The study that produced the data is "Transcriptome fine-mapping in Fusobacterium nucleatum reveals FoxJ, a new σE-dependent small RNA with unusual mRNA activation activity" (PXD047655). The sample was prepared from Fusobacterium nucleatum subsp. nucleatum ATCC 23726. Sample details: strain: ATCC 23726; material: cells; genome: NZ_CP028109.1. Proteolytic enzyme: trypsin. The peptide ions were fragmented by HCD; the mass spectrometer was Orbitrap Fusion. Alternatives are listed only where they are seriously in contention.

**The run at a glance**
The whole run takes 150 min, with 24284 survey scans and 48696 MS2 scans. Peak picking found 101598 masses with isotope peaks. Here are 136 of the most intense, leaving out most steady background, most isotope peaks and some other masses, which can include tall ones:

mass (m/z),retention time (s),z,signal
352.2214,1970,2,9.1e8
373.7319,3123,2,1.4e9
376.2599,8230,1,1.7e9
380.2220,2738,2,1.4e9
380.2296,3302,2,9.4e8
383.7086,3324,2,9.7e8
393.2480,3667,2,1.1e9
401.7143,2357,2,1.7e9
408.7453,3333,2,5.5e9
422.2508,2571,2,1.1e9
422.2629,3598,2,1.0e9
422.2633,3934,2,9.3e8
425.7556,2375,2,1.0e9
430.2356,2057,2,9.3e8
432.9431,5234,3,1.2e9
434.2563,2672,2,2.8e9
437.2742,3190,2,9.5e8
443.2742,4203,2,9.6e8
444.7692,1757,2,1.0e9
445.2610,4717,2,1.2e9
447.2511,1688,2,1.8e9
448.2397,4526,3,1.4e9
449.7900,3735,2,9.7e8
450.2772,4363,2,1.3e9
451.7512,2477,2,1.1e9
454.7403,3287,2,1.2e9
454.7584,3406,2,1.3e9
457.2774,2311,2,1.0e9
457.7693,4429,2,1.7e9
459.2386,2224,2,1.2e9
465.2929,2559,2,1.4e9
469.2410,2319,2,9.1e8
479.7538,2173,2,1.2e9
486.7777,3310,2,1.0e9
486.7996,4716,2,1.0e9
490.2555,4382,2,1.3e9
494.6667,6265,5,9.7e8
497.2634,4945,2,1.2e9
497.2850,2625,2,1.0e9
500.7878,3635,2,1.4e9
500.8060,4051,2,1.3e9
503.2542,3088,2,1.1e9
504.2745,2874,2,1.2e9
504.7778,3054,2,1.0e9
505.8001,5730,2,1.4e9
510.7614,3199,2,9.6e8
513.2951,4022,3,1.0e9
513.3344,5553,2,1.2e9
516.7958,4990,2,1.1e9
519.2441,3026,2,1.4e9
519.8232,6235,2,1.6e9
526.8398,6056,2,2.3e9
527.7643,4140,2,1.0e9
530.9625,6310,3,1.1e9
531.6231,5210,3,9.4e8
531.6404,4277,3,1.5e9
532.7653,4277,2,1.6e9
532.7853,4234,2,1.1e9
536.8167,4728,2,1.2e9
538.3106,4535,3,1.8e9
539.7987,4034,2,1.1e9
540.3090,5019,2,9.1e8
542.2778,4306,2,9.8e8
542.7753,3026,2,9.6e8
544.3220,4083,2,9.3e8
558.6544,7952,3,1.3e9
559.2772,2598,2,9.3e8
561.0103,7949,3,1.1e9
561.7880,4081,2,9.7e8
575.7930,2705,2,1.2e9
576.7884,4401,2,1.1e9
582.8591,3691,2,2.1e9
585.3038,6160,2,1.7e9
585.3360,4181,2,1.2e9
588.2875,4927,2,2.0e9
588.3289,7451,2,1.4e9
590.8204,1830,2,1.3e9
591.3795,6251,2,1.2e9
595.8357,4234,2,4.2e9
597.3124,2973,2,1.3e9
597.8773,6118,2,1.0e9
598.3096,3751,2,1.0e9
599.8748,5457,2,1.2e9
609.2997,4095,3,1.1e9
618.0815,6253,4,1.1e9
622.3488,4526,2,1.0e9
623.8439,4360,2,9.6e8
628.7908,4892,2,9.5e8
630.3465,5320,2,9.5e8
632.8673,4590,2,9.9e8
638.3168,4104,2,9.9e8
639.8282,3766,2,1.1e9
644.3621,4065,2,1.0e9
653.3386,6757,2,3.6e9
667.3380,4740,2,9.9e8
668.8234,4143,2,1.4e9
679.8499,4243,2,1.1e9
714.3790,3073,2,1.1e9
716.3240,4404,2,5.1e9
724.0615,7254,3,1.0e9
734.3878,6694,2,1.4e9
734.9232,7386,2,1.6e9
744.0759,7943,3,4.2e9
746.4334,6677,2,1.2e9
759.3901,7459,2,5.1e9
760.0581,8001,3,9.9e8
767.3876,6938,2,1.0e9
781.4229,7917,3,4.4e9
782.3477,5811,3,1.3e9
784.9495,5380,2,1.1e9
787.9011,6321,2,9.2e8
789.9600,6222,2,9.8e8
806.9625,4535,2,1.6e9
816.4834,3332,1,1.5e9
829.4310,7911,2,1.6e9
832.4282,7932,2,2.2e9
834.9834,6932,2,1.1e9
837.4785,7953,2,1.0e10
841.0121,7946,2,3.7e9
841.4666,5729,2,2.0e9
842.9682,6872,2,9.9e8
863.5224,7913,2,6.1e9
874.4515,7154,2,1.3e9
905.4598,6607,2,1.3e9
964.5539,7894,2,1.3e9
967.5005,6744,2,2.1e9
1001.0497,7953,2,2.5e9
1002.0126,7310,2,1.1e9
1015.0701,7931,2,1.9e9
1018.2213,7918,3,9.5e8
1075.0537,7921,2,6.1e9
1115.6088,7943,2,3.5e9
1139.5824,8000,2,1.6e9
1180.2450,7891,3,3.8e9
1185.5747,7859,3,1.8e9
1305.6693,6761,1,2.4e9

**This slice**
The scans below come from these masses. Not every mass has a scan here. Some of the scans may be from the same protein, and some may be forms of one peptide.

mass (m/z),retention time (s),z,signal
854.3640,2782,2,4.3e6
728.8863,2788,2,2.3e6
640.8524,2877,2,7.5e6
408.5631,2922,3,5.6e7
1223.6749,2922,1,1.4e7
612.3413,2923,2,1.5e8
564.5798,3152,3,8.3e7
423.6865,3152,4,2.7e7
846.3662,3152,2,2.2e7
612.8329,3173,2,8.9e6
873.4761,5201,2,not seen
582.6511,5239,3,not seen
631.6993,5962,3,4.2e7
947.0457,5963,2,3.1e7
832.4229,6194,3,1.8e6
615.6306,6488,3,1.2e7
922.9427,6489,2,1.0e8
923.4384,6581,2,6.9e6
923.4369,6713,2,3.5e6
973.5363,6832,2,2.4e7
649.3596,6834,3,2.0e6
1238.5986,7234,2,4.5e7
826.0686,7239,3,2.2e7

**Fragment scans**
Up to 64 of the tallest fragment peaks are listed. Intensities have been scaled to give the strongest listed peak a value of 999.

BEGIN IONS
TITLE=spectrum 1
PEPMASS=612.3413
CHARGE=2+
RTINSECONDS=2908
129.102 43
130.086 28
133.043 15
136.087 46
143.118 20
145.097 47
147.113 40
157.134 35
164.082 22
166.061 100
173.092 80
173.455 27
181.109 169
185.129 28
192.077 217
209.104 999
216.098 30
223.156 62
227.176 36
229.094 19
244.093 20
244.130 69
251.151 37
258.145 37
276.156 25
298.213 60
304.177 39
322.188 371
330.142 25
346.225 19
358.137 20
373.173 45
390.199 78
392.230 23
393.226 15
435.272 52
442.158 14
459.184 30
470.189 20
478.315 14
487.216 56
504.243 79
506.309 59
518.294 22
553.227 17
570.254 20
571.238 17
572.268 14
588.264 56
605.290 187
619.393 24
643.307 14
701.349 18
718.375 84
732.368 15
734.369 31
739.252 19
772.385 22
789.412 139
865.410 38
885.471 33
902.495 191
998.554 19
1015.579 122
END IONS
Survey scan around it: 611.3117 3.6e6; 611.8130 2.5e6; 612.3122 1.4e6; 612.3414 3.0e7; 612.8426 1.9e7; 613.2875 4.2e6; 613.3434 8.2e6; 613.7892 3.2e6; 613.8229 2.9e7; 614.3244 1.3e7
Peptide call: AHILAITNNEK, probability 0.99
Protein: Pyruvate kinase (pyk, D5RFQ4)
Peaks accounted for: {"y1": 147.113, "y2": 276.156, "y3": 390.199, "y4": 504.243, "y5": 605.290, "y6": 718.375, "y7": 789.412, "y8": 902.495, "y9": 1015.579, "b2": 209.104, "b3": 322.188, "b4": 435.272, "b5": 506.309, "b6": 619.393, "y1-H2O": 129.102, "y1-NH3": 130.086, "y2-H2O": 258.145, "y3-NH3": 373.173, "y4-NH3": 487.216, "y5-NH3": 588.264, "y6-NH3": 701.349, "y7-NH3": 772.385, "y8-NH3": 885.471, "y9-NH3": 998.554, "b3-H2O": 304.177, "a2": 181.109, "a5": 478.315, "LA-CO internal": 157.134, "LA internal": 185.129, "TN internal": 216.098, "HI-CO internal": 223.156, "IL internal": 227.176, "NN internal": 229.094, "NE internal": 244.093, "HI internal": 251.151, "ILA internal": 298.213, "TNN internal": 330.142, "NNE internal": 358.137, "TNNE internal": 459.184}

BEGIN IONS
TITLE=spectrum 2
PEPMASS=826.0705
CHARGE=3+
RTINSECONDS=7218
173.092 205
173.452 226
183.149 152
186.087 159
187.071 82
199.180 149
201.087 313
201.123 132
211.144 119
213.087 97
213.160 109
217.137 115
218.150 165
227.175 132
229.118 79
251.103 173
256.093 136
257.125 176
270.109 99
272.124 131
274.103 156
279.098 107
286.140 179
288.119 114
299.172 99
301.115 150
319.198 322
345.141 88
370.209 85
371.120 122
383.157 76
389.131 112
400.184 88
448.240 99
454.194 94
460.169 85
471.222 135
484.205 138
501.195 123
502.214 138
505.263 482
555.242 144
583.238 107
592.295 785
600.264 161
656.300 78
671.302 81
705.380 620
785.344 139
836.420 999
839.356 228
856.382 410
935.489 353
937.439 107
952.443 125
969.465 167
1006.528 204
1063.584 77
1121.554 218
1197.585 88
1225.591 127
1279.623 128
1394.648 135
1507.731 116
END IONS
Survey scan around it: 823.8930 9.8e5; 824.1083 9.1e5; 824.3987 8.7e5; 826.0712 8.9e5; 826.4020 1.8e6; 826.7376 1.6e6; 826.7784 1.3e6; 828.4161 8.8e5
Peptide call: AEANDVANAILDGTDAVMLSGETAK, probability 0.50; else AEANDVANAIIDGTDAVMLSGETAK, probability 0.50
I/L variants: identical fragment masses.
Protein: Pyruvate kinase (pyk, D5RFQ4)
Peaks accounted for (top candidate): {"y2": 218.150, "y3": 319.198, "y4": 448.240, "y5": 505.263, "y6": 592.295, "y7": 705.380, "y8": 836.420, "y9": 935.489, "y10": 1006.528, "y11": 1121.554, "y13": 1279.623, "y14": 1394.648, "y15": 1507.731, "b2": 201.087, "b3": 272.124, "b5": 501.195, "b6": 600.264, "b7": 671.302, "b8": 785.344, "b9": 856.382, "b10": 969.465, "b12": 1197.585, "y2-NH3": 201.123, "b6-NH3": 583.238, "b9-NH3": 839.356, "b10-NH3": 952.443, "a2": 173.092, "AN internal": 186.087, "DA internal": 187.071, "IL-CO internal": 199.180, "IL internal": 227.175, "LD internal": 229.118, "DGT-H2O internal": 256.093, "ANA internal": 257.125, "TDA-H2O internal": 270.109, "DGT internal": 274.103, "DVA internal": 286.140, "TDA internal": 288.119, "NAI internal": 299.172, "AND internal": 301.115, "GTDA internal": 345.141, "ANAI internal": 370.209, "DGTD internal": 389.131, "ANDV internal": 400.184}

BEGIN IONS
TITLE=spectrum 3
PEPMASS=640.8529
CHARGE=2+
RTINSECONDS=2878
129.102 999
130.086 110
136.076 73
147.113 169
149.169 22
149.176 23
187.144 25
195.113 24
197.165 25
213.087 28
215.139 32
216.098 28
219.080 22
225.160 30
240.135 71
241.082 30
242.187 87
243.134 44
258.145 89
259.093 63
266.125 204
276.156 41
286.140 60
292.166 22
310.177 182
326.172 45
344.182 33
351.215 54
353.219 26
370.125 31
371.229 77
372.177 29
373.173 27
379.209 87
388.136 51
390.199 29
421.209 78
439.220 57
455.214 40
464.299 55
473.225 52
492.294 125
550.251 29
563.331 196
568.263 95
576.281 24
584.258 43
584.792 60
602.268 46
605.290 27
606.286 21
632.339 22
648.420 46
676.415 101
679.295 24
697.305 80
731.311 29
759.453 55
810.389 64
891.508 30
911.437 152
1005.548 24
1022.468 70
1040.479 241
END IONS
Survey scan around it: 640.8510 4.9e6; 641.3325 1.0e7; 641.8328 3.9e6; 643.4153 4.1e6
Peptide call: [Carbamidomethyl]-AHILAITNNEK, probability 0.40; else AH[Carbamidomethyl]ILAITNNEK, probability 0.35
The fragments leave the site open.
Protein: Pyruvate kinase (pyk, D5RFQ4), if the peptide is right
Peaks accounted for (top candidate): {"y1": 147.113, "y2": 276.156, "y3": 390.199, "y5": 605.290, "b2": 266.125, "b3": 379.209, "b4": 492.294, "b5": 563.331, "b6": 676.415, "b8": 891.508, "b9": 1005.548, "y1-H2O": 129.102, "y1-NH3": 130.086, "y2-H2O": 258.145, "y3-NH3": 373.173, "b7-H2O": 759.453, "a3": 351.215, "a4": 464.299, "a6": 648.420, "parent-NH3 2+": 632.339}

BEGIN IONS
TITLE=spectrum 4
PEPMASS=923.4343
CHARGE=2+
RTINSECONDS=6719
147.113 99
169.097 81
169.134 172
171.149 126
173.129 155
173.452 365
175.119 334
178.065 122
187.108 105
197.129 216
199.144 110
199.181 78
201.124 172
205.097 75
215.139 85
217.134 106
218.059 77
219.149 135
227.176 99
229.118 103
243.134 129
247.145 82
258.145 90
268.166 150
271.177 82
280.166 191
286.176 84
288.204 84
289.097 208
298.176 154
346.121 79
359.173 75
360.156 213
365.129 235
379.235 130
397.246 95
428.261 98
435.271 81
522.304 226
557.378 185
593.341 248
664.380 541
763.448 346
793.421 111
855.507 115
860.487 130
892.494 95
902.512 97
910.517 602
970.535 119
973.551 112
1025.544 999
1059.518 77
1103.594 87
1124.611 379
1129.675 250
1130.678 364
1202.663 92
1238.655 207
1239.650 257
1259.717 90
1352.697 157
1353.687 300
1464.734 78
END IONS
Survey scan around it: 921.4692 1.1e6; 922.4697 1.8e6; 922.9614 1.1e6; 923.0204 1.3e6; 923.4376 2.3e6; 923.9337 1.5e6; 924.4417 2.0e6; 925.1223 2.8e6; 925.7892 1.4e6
Peptide call: FGC[Carbamidomethyl]QN[Deamidated]NVDFVAASFIR, probability 0.60; else FGC[Carbamidomethyl]QNN[Deamidated]VDFVAASFIR, probability 0.30; else FGC[Carbamidomethyl]Q[Deamidated]NNVDFVAASFIR, probability 0.05
The fragments leave the site open.
Protein: Pyruvate kinase (pyk, D5RFQ4)
Peaks accounted for (top candidate): {"y1": 175.119, "y2": 288.204, "y3": 435.271, "y4": 522.304, "y5": 593.341, "y6": 664.380, "y7": 763.448, "y8": 910.517, "y9": 1025.544, "y10": 1124.611, "y11": 1238.655, "y12": 1353.687, "b2": 205.097, "b3": 365.129, "y2-NH3": 271.177, "GC[Carbamidomethyl] internal": 218.059, "FV-CO internal": 219.149, "FV internal": 247.145, "C[Carbamidomethyl]Q internal": 289.097, "GC[Carbamidomethyl]Q internal": 346.121, "y11 13C": 1239.650}

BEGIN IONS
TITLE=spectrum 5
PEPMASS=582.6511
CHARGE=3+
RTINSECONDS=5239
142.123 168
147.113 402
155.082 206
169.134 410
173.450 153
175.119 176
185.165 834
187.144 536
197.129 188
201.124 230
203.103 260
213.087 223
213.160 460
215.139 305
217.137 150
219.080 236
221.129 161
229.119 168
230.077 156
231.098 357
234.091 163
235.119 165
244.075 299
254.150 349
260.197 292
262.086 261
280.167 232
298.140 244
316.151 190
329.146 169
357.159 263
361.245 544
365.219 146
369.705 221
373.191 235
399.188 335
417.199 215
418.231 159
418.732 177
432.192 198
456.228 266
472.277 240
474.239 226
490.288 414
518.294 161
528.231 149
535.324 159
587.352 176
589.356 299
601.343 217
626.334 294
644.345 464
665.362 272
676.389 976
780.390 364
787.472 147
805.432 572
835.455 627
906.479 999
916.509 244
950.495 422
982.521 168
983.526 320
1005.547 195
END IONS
Peptide call: IVC[Carbamidomethyl]TIGPVTESVETLK, probability 0.99
Protein: Pyruvate kinase (pyk, D5RFQ4)
Peaks accounted for: {"y1": 147.113, "y2": 260.197, "y3": 361.245, "y4": 490.288, "y5": 589.356, "y6": 676.389, "y7": 805.432, "y8": 906.479, "y9": 1005.547, "b2": 213.160, "b3": 373.191, "b4": 474.239, "b6": 644.345, "y4-H2O": 472.277, "b4-H2O": 456.228, "b6-H2O": 626.334, "a2": 185.165, "GP internal": 155.082, "PV-CO internal": 169.134, "PV internal": 197.129, "VT internal": 201.124, "TE-CO internal": 203.103, "TE-H2O internal": 213.087, "VE internal": 229.119, "TE internal": 231.098, "C[Carbamidomethyl]T-CO internal": 234.091, "C[Carbamidomethyl]T-H2O internal": 244.075, "GPV internal": 254.150, "C[Carbamidomethyl]T internal": 262.086, "ESV-H2O internal": 298.140, "ESV internal": 316.151, "VTES internal": 417.199, "C[Carbamidomethyl]TIG internal": 432.192}
Another precursor seems to contribute: LTGLDFGNLSK, charge 2, m/z 582.82; its peaks: b2 215.139, y5 518.294, y6 665.362, y7 780.390, y9 950.495

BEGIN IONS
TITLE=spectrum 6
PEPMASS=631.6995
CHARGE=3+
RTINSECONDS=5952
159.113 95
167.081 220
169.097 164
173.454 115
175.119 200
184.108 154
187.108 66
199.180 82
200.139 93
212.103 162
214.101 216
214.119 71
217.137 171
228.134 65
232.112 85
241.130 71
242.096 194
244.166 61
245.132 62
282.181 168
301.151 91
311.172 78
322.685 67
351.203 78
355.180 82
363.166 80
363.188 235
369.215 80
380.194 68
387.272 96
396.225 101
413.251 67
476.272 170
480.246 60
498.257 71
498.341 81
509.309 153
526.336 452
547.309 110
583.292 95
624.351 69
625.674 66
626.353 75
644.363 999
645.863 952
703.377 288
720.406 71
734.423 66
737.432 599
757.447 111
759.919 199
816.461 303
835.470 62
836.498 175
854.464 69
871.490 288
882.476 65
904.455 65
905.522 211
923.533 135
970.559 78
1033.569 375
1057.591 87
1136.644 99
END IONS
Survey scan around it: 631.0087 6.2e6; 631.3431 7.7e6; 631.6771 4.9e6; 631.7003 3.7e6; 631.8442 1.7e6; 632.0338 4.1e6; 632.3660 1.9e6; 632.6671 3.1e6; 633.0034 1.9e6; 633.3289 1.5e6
Peptide call: KGINLPNVSVNLPALSEK, probability 0.99
Protein: Pyruvate kinase (pyk, D5RFQ4)
Peaks accounted for: {"y3": 363.188, "y4": 476.272, "y5": 547.309, "y6": 644.363, "y6 2+": 322.685, "y7": 757.447, "y8": 871.490, "y9": 970.559, "y10": 1057.591, "b4": 413.251, "b5": 526.336, "b7": 737.432, "b7 2+": 369.215, "b8": 836.498, "b9": 923.533, "b11": 1136.644, "y6-H2O": 626.353, "y8-NH3": 854.464, "b2-NH3": 169.097, "b3-NH3": 282.181, "b4-NH3": 396.225, "b5-NH3": 509.309, "b7-NH3": 720.406, "b9-H2O": 905.522, "a5": 498.341, "VS-CO internal": 159.113, "PN-CO internal": 184.108, "VS internal": 187.108, "IN-CO internal": 200.139, "PN internal": 212.103, "NV internal": 214.119, "IN internal": 228.134, "NVS internal": 301.151, "PNV internal": 311.172, "PALSE internal": 498.257}
Another precursor seems to contribute: QMLIDTRPTTFAELVR, charge 3, m/z 631.01; its peaks: y1 175.119, y3 387.272, y6 734.423, y7 835.470, y9 1033.569

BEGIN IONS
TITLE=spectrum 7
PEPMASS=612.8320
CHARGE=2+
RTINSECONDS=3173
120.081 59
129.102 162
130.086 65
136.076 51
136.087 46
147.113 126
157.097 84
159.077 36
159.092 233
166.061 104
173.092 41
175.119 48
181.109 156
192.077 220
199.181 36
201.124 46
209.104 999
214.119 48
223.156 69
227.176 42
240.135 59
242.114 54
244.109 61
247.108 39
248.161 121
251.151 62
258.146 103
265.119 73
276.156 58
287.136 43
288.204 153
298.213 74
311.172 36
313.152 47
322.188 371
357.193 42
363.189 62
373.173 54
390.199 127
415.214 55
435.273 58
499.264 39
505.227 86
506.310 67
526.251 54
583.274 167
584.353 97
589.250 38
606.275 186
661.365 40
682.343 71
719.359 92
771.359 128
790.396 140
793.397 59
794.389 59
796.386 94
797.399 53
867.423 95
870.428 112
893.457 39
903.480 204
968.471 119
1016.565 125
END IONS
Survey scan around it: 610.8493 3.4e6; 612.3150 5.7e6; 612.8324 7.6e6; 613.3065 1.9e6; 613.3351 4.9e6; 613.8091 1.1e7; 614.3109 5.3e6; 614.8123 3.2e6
Compared with scan 1, the neutral mass is about 0.98 Da heavier. The peaks in common include scan 1's b2, b3, b4, b5, y1, y2 and y3. Shifted by that mass: that scan's y4 to 505.227, y5 to 606.275, y6 to 719.359, y7 to 790.396, y8 to 903.480.
Peptide call: AHILAITN[Deamidated]NEK, probability 0.98
Protein: Pyruvate kinase (pyk, D5RFQ4)
Peaks accounted for: {"y1": 147.113, "y2": 276.156, "y3": 390.199, "y4": 505.227, "y5": 606.275, "y6": 719.359, "y7": 790.396, "y8": 903.480, "y9": 1016.565, "b2": 209.104, "b3": 322.188, "b4": 435.273, "b5": 506.310, "y1-H2O": 129.102, "y1-NH3": 130.086, "y2-H2O": 258.146, "y3-NH3": 373.173, "y5-NH3": 589.250, "a2": 181.109, "IL-CO internal": 199.181, "HI-CO internal": 223.156, "IL internal": 227.176, "HI internal": 251.151, "ILA internal": 298.213}

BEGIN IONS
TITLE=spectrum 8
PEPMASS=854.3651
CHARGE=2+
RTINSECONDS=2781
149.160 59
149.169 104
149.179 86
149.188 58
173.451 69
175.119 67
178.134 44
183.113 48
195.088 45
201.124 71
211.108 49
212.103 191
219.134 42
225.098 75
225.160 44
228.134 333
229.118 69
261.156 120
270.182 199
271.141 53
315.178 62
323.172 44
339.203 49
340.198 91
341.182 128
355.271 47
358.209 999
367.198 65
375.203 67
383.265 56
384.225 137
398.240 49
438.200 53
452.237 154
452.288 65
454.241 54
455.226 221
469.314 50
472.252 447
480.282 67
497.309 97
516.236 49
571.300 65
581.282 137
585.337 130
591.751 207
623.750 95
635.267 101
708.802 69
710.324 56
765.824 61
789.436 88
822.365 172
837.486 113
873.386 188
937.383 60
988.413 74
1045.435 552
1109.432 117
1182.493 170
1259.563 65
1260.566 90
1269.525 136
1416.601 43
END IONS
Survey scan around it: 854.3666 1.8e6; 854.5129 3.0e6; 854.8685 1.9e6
Peptide call: LNFSHGDYEEHGM[Oxidation]R, probability 0.99
Protein: Pyruvate kinase (pyk, D5RFQ4)
Peaks accounted for: {"y1": 175.119, "y4": 516.236, "y7": 937.383, "y9": 1109.432, "y10 2+": 623.750, "b2": 228.134, "b3": 375.203, "y3-CH4SO": 315.178, "y4-CH4SO": 452.237, "y6-CH4SO": 710.324, "y7-CH4SO": 873.386, "y8-CH4SO": 988.413, "y10-CH4SO": 1182.493, "y10-CH4SO 2+": 591.751, "y11-CH4SO": 1269.525, "y12-CH4SO": 1416.601, "b2-NH3": 211.108, "b5-H2O": 581.282, "b9-H2O": 1045.435, "parent-CH4SO 2+": 822.365}

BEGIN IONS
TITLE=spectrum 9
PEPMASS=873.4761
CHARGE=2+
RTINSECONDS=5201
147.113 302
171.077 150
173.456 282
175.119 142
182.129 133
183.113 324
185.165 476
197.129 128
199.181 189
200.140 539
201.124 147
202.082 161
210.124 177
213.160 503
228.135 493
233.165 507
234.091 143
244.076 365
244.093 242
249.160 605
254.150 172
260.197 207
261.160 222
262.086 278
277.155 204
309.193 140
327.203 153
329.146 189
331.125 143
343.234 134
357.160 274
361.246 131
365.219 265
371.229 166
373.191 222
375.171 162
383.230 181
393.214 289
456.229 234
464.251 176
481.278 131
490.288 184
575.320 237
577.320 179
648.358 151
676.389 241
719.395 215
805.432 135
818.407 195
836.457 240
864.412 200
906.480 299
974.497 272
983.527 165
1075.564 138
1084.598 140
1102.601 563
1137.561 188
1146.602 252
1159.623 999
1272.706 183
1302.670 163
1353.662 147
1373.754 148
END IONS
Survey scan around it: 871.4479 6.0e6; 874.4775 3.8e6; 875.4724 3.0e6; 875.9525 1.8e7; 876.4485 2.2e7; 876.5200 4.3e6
Same neutral mass as scan 5, at another charge. Recurring here: that scan's b3, y1, y2, y3, y4, y6, y7 and y8.
Peptide call: IVC[Carbamidomethyl]TIGPVTESVETLK, probability 0.99
Protein: Pyruvate kinase (pyk, D5RFQ4)
Peaks accounted for: {"y1": 147.113, "y2": 260.197, "y3": 361.246, "y4": 490.288, "y6": 676.389, "y7": 805.432, "y8": 906.480, "y10": 1102.601, "y11": 1159.623, "y12": 1272.706, "y13": 1373.754, "b2": 213.160, "b3": 373.191, "y3-H2O": 343.234, "y10-H2O": 1084.598, "b4-H2O": 456.229, "a2": 185.165, "GPV internal": 254.150, "C[Carbamidomethyl]TI-H2O internal": 357.160, "C[Carbamidomethyl]TI internal": 375.171}
Another precursor seems to contribute: QVVTAVADGAIAATSIEK, charge 2, m/z 872.48; its peaks: b2 228.135, b3 327.203, y5 577.320, y6 648.358, y7 719.395, y11 1075.564, y12 1146.602

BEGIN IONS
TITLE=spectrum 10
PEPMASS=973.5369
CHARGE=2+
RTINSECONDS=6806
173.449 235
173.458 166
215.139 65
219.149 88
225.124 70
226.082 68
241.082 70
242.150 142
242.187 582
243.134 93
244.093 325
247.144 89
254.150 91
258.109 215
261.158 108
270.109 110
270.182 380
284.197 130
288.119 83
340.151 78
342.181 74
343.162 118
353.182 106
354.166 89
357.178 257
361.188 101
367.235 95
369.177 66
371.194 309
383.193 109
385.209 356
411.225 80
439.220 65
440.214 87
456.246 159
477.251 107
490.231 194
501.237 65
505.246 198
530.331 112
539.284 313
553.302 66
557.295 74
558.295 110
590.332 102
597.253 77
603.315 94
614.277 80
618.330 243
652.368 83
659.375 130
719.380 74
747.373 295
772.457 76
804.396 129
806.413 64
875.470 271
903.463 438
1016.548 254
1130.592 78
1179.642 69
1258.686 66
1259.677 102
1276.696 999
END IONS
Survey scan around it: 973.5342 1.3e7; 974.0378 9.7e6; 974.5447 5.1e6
Peptide call: K[Acetyl]VDATIPPFYIEGVINK, probability 0.85
Protein: Pyruvate kinase (pyk, D5RFQ4)
Peaks accounted for: {"y2": 261.158, "y5": 530.331, "y6": 659.375, "y7": 772.457, "y10": 1179.642, "y11": 1276.696, "b2": 270.182, "b3": 385.209, "b4": 456.246, "b5": 557.295, "y11-H2O": 1258.686, "y11-NH3": 1259.677, "b4-NH3": 439.220, "b5-H2O": 539.284, "b6-H2O": 652.368, "a2": 242.187, "DAT-H2O internal": 270.109, "DAT internal": 288.119, "PPF internal": 342.181, "PPFY internal": 505.246, "PPFYI internal": 618.330, "PPFYIE internal": 747.373}

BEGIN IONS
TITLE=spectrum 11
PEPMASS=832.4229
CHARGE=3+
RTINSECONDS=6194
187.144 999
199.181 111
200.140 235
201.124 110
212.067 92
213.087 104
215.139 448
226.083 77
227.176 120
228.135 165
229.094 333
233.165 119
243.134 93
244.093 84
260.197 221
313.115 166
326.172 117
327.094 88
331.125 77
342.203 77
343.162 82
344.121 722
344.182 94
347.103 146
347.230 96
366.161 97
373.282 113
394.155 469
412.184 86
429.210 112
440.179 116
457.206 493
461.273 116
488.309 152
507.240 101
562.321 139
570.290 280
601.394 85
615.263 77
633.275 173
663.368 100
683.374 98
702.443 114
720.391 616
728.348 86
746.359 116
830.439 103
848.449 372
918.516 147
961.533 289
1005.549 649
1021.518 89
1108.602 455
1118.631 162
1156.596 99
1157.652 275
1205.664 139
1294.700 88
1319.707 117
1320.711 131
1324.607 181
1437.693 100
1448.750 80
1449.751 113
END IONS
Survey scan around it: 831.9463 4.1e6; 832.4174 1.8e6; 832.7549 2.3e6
Peptide call: NNDIIIATC[Carbamidomethyl]GESVFIQGTTNSIK, probability 0.99
Protein: Pyruvate kinase (pyk, D5RFQ4)
Peaks accounted for: {"y2": 260.197, "y3": 347.230, "y4": 461.273, "y5": 562.321, "y6": 663.368, "y7": 720.391, "y8": 848.449, "y9": 961.533, "y10": 1108.602, "y12": 1294.700, "b2": 229.094, "b3": 344.121, "b4": 457.206, "b5": 570.290, "b6": 683.374, "y8-H2O": 830.439, "b2-NH3": 212.067, "b3-NH3": 327.094, "b4-NH3": 440.179, "a4": 429.210, "DII internal": 342.203, "NDI internal": 343.162, "C[Carbamidomethyl]GE internal": 347.103}
Another precursor seems to contribute: TLENSISSETLDILK, charge 2, m/z 831.95; its peaks: b2 215.139, b3 344.182, y3 373.282, y4 488.309, y5 601.394, y6 702.443, y8 918.516, y9 1005.549, y10 1118.631, y11 1205.664, y12 1319.707, y13 1448.750

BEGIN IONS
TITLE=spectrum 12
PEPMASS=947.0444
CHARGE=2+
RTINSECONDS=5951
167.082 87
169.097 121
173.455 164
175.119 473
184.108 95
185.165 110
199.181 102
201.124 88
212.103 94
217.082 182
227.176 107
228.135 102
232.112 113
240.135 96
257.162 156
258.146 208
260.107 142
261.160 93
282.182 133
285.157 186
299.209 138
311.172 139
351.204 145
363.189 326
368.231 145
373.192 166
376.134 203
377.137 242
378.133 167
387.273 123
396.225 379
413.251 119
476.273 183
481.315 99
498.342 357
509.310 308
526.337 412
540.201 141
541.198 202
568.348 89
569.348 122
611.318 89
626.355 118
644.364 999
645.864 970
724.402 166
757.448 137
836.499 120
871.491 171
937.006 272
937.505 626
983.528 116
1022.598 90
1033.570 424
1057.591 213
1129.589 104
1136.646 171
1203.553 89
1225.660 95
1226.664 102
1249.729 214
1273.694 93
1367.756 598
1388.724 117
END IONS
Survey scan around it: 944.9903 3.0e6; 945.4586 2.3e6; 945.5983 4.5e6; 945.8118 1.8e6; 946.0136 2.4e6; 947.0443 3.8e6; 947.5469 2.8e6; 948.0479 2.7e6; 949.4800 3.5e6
The same neutral mass as scan 6, at another charge and at about the same time. Recurring here: scan 6's b8, b11, y3, y4, y6, y7, y8 and y10.
Peptide call: KGINLPNVSVNLPALSEK, probability 0.99
Protein: Pyruvate kinase (pyk, D5RFQ4)
Peaks accounted for: {"y3": 363.189, "y4": 476.273, "y6": 644.364, "y7": 757.448, "y8": 871.491, "y10": 1057.591, "y13": 1367.756, "b3": 299.209, "b4": 413.251, "b5": 526.337, "b8": 836.499, "b10": 1022.598, "b11": 1136.646, "b12": 1249.729, "y2-H2O": 258.146, "y6-H2O": 626.355, "b2-NH3": 169.097, "b3-NH3": 282.182, "b4-NH3": 396.225, "b5-NH3": 509.310, "a5": 498.342, "GIN internal": 285.157, "PNV internal": 311.172, "PNVSVN internal": 611.318}

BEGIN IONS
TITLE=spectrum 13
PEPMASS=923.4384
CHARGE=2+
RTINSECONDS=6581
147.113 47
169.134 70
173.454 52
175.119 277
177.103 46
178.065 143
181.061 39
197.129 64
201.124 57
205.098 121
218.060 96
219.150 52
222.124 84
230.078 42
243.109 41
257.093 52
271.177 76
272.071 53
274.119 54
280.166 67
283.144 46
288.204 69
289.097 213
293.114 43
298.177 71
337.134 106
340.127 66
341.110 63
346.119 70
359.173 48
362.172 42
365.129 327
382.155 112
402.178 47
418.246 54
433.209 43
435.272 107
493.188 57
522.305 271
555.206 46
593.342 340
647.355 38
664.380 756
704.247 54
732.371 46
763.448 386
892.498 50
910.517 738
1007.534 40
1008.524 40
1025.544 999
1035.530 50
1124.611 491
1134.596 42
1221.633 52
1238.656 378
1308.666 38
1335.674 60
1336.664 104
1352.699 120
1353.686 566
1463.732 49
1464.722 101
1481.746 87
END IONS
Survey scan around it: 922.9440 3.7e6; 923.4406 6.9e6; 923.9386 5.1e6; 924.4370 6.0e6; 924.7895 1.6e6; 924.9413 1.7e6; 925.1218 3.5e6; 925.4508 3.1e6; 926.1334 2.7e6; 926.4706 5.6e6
Peptide call: FGC[Carbamidomethyl]QN[Deamidated]NVDFVAASFIR, probability 0.85; else FGC[Carbamidomethyl]QNNVDFVAASFIR via the M+1 peak, probability 0.10
The 1 Da shift has two readings: isotope or deamidation.
Protein: Pyruvate kinase (pyk, D5RFQ4)
Peaks accounted for (top candidate): {"y1": 175.119, "y2": 288.204, "y3": 435.272, "y4": 522.305, "y5": 593.342, "y6": 664.380, "y7": 763.448, "y8": 910.517, "y9": 1025.544, "y10": 1124.611, "y11": 1238.656, "y12": 1353.686, "y13": 1481.746, "b2": 205.098, "b3": 365.129, "b4": 493.188, "y2-NH3": 271.177, "y3-NH3": 418.246, "y6-NH3": 647.355, "y8-H2O": 892.498, "y9-H2O": 1007.534, "y9-NH3": 1008.524, "y11-NH3": 1221.633, "y12-H2O": 1335.674, "y12-NH3": 1336.664, "y13-H2O": 1463.732, "y13-NH3": 1464.722, "y13-H2O 2+": 732.371, "b6-H2O": 704.247, "a2": 177.103, "a3": 337.134, "GC[Carbamidomethyl] internal": 218.060, "N[Deamidated]N internal": 230.078, "C[Carbamidomethyl]Q internal": 289.097, "GC[Carbamidomethyl]Q internal": 346.119, "VDF internal": 362.172, "DFVA internal": 433.209}

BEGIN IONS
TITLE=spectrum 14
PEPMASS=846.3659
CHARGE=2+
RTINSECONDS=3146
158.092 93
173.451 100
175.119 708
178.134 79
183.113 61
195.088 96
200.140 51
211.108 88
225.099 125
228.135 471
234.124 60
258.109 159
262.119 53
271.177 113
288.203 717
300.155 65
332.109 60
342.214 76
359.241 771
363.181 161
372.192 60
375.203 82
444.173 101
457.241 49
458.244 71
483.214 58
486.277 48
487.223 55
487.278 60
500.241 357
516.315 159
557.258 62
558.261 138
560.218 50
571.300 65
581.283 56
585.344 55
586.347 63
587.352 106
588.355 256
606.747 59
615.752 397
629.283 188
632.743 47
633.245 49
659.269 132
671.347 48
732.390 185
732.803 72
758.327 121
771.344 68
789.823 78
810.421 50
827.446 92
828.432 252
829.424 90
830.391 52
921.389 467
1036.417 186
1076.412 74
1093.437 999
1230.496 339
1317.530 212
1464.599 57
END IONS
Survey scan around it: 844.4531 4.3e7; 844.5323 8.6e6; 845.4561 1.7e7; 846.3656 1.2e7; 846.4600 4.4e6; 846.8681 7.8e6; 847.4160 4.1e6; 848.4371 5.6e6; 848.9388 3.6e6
Compared with scan 8, this peptide measures about 16.00 Da lighter. Shared peaks include scan 8's b2, b3 and y1. Moved by the same mass, divided by the ion's charge: scan 8's y4 to 500.241, y7 to 921.389, y9 to 1093.437, y10 2+ to 615.752.
Peptide call: LNFSHGDYEEHGMR, probability 0.99
Protein: Pyruvate kinase (pyk, D5RFQ4)
Peaks accounted for: {"y1": 175.119, "y3": 363.181, "y4": 500.241, "y5": 629.283, "y6": 758.327, "y7": 921.389, "y8": 1036.417, "y9": 1093.437, "y10": 1230.496, "y10 2+": 615.752, "y11": 1317.530, "y11 2+": 659.269, "y12": 1464.599, "y12 2+": 732.803, "y13 2+": 789.823, "b2": 228.135, "b3": 375.203, "b7": 771.344, "y1-NH3": 158.092, "y4-NH3": 483.214, "y9-NH3": 1076.412, "y10-H2O 2+": 606.747, "b2-NH3": 211.108, "b5-H2O": 581.283, "a2": 200.140, "HG internal": 195.088, "SH internal": 225.099, "NF-CO internal": 234.124, "NF internal": 262.119}

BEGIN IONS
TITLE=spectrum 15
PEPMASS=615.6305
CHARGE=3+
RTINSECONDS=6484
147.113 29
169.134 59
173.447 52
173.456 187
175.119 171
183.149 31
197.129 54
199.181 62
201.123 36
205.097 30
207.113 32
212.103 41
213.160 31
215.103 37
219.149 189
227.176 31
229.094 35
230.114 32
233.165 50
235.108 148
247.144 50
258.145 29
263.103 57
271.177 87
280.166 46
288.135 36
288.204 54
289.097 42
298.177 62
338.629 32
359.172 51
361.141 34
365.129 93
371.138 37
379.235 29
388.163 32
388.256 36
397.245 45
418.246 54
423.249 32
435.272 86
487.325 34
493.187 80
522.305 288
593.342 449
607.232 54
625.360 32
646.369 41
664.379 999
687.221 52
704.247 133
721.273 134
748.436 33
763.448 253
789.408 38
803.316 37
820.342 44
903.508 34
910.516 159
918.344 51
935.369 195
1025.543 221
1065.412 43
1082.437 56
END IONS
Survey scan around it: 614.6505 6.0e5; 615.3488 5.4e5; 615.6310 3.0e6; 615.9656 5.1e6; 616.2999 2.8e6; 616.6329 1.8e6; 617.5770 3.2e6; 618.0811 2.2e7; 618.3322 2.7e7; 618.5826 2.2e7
Relative to scan 13, this peptide measures about 0.99 Da lighter. The peaks in common include that scan's y2, y3, y4, y5, y6, y7, y8 and y9.
Peptide call: FGC[Carbamidomethyl]QNNVDFVAASFIR, probability 0.99
Protein: Pyruvate kinase (pyk, D5RFQ4)
Peaks accounted for: {"y1": 175.119, "y2": 288.204, "y3": 435.272, "y4": 522.305, "y5": 593.342, "y6": 664.379, "y7": 763.448, "y8": 910.516, "y9": 1025.543, "b2": 205.097, "b3": 365.129, "b4": 493.187, "b5": 607.232, "b6": 721.273, "b7": 820.342, "b8": 935.369, "b9": 1082.437, "y2-NH3": 271.177, "y3-NH3": 418.246, "y6-H2O": 646.369, "b6-NH3": 704.247, "b7-NH3": 803.316, "b8-NH3": 918.344, "b9-NH3": 1065.412, "SF-CO internal": 207.113, "AAS-H2O internal": 212.103, "VD internal": 215.103, "FV-CO internal": 219.149, "NN internal": 229.094, "AAS internal": 230.114, "SF internal": 235.108, "FV internal": 247.144, "DF internal": 263.103, "C[Carbamidomethyl]Q internal": 289.097}

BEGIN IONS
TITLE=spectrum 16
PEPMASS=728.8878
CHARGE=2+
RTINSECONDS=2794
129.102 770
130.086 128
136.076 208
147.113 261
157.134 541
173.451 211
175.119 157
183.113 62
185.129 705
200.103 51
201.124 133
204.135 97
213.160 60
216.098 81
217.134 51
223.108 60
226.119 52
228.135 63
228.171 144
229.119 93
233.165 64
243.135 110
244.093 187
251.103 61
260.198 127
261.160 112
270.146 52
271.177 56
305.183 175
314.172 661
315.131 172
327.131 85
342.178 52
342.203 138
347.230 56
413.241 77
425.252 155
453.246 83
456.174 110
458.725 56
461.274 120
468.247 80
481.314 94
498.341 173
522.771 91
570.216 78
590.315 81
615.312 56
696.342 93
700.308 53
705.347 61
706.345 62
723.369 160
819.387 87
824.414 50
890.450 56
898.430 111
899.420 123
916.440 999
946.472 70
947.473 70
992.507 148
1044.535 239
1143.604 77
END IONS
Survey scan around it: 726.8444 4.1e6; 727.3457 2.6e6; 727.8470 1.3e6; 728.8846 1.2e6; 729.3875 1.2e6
Peptide call: ALEVKPNDENSLK, probability 0.99
Protein: Tetratricopeptide repeat protein (HMPREF0397_0523, D5RBD8)
Peaks accounted for: {"y1": 147.113, "y2": 260.198, "y3": 347.230, "y4": 461.274, "y5": 590.315, "y6": 705.347, "y7": 819.387, "y8": 916.440, "y8 2+": 458.725, "y9": 1044.535, "y9 2+": 522.771, "y10": 1143.604, "b2": 185.129, "b3": 314.172, "b4": 413.241, "y1-H2O": 129.102, "y1-NH3": 130.086, "y8-H2O": 898.430, "y8-NH3": 899.420, "a2": 157.134, "SL-H2O internal": 183.113, "SL internal": 201.124, "EN-CO internal": 216.098, "VK internal": 228.171, "EV internal": 229.119, "LE internal": 243.135, "EN internal": 244.093, "PND internal": 327.131, "LEV internal": 342.203, "PNDE internal": 456.174, "PNDEN internal": 570.216}

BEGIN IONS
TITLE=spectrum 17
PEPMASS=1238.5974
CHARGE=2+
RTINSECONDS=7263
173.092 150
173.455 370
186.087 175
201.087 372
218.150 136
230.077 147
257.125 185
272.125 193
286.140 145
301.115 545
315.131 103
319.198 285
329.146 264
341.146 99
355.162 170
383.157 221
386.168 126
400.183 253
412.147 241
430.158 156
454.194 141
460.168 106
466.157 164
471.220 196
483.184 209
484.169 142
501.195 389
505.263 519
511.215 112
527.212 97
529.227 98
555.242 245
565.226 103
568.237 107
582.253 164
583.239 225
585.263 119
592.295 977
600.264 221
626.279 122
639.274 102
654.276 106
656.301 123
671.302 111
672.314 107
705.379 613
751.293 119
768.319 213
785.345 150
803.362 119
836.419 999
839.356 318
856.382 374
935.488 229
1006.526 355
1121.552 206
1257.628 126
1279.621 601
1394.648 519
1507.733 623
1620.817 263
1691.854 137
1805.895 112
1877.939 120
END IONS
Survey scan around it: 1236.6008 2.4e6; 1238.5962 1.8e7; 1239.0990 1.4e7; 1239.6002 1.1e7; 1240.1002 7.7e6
Peptide call: AEANDVANAILDGTDAVMLSGETAK, probability 0.50; else AEANDVANAIIDGTDAVMLSGETAK, probability 0.50
I/L variants: identical fragment masses.
Protein: Pyruvate kinase (pyk, D5RFQ4)
Peaks accounted for (top candidate): {"y2": 218.150, "y3": 319.198, "y5": 505.263, "y6": 592.295, "y7": 705.379, "y8": 836.419, "y9": 935.488, "y10": 1006.526, "y11": 1121.552, "y13": 1279.621, "y14": 1394.648, "y15": 1507.733, "y16": 1620.817, "y17": 1691.854, "y18": 1805.895, "b2": 201.087, "b3": 272.125, "b4": 386.168, "b5": 501.195, "b6": 600.264, "b7": 671.302, "b8": 785.345, "b9": 856.382, "b5-H2O": 483.184, "b5-NH3": 484.169, "b6-H2O": 582.253, "b6-NH3": 583.239, "b7-NH3": 654.276, "b8-NH3": 768.319, "b9-NH3": 839.356, "a2": 173.092, "AN internal": 186.087, "ND internal": 230.077, "ANA internal": 257.125, "DVA internal": 286.140, "AND internal": 301.115, "EAN internal": 315.131, "NDV internal": 329.146, "ANDV internal": 400.183, "EAND internal": 430.158}

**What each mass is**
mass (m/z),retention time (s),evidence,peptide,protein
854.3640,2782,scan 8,LNFSHGDYEEHGM[Oxidation]R,pyk
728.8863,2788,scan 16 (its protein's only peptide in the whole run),ALEVKPNDENSLK,Tetratricopeptide repeat protein (D5RBD8) (rests on one peptide)
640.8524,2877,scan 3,[Carbamidomethyl]-AHILAITNNEK (only a guess),"pyk, if the peptide is right"
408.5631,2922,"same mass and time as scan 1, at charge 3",AHILAITNNEK,pyk
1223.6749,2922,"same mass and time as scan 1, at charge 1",AHILAITNNEK,pyk
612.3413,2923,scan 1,AHILAITNNEK,pyk
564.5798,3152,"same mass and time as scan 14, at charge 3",LNFSHGDYEEHGMR,pyk
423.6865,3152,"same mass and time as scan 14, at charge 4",LNFSHGDYEEHGMR,pyk
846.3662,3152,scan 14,LNFSHGDYEEHGMR,pyk
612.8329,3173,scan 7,AHILAITN[Deamidated]NEK,pyk
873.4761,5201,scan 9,IVC[Carbamidomethyl]TIGPVTESVETLK,pyk
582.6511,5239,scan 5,IVC[Carbamidomethyl]TIGPVTESVETLK,pyk
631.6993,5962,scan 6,KGINLPNVSVNLPALSEK,pyk
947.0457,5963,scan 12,KGINLPNVSVNLPALSEK,pyk
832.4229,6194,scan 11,NNDIIIATC[Carbamidomethyl]GESVFIQGTTNSIK,pyk
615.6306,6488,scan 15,FGC[Carbamidomethyl]QNNVDFVAASFIR,pyk
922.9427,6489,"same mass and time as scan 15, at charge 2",FGC[Carbamidomethyl]QNNVDFVAASFIR,pyk
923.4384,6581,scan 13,FGC[Carbamidomethyl]QN[Deamidated]NVDFVAASFIR,pyk
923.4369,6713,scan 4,FGC[Carbamidomethyl]QN[Deamidated]NVDFVAASFIR (site uncertain),pyk
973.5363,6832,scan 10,K[Acetyl]VDATIPPFYIEGVINK,pyk
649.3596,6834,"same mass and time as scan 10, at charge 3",K[Acetyl]VDATIPPFYIEGVINK,pyk
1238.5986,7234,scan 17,AEANDVANAILDGTDAVMLSGETAK (I or L uncertain),pyk
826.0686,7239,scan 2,AEANDVANAILDGTDAVMLSGETAK (I or L uncertain),pyk

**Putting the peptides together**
- Scans 1, 2, 4, 5, 6, 7, 8, 9, 10, 11, 12, 13, 14, 15 and 17: 8 peptides of Pyruvate kinase (pyk, D5RFQ4). These scans cover residues 9-24, 36-49, 159-176, 183-198, 296-320, 337-353, 396-406 and 447-469 of its 475 residues. Scan 3 may belong here too.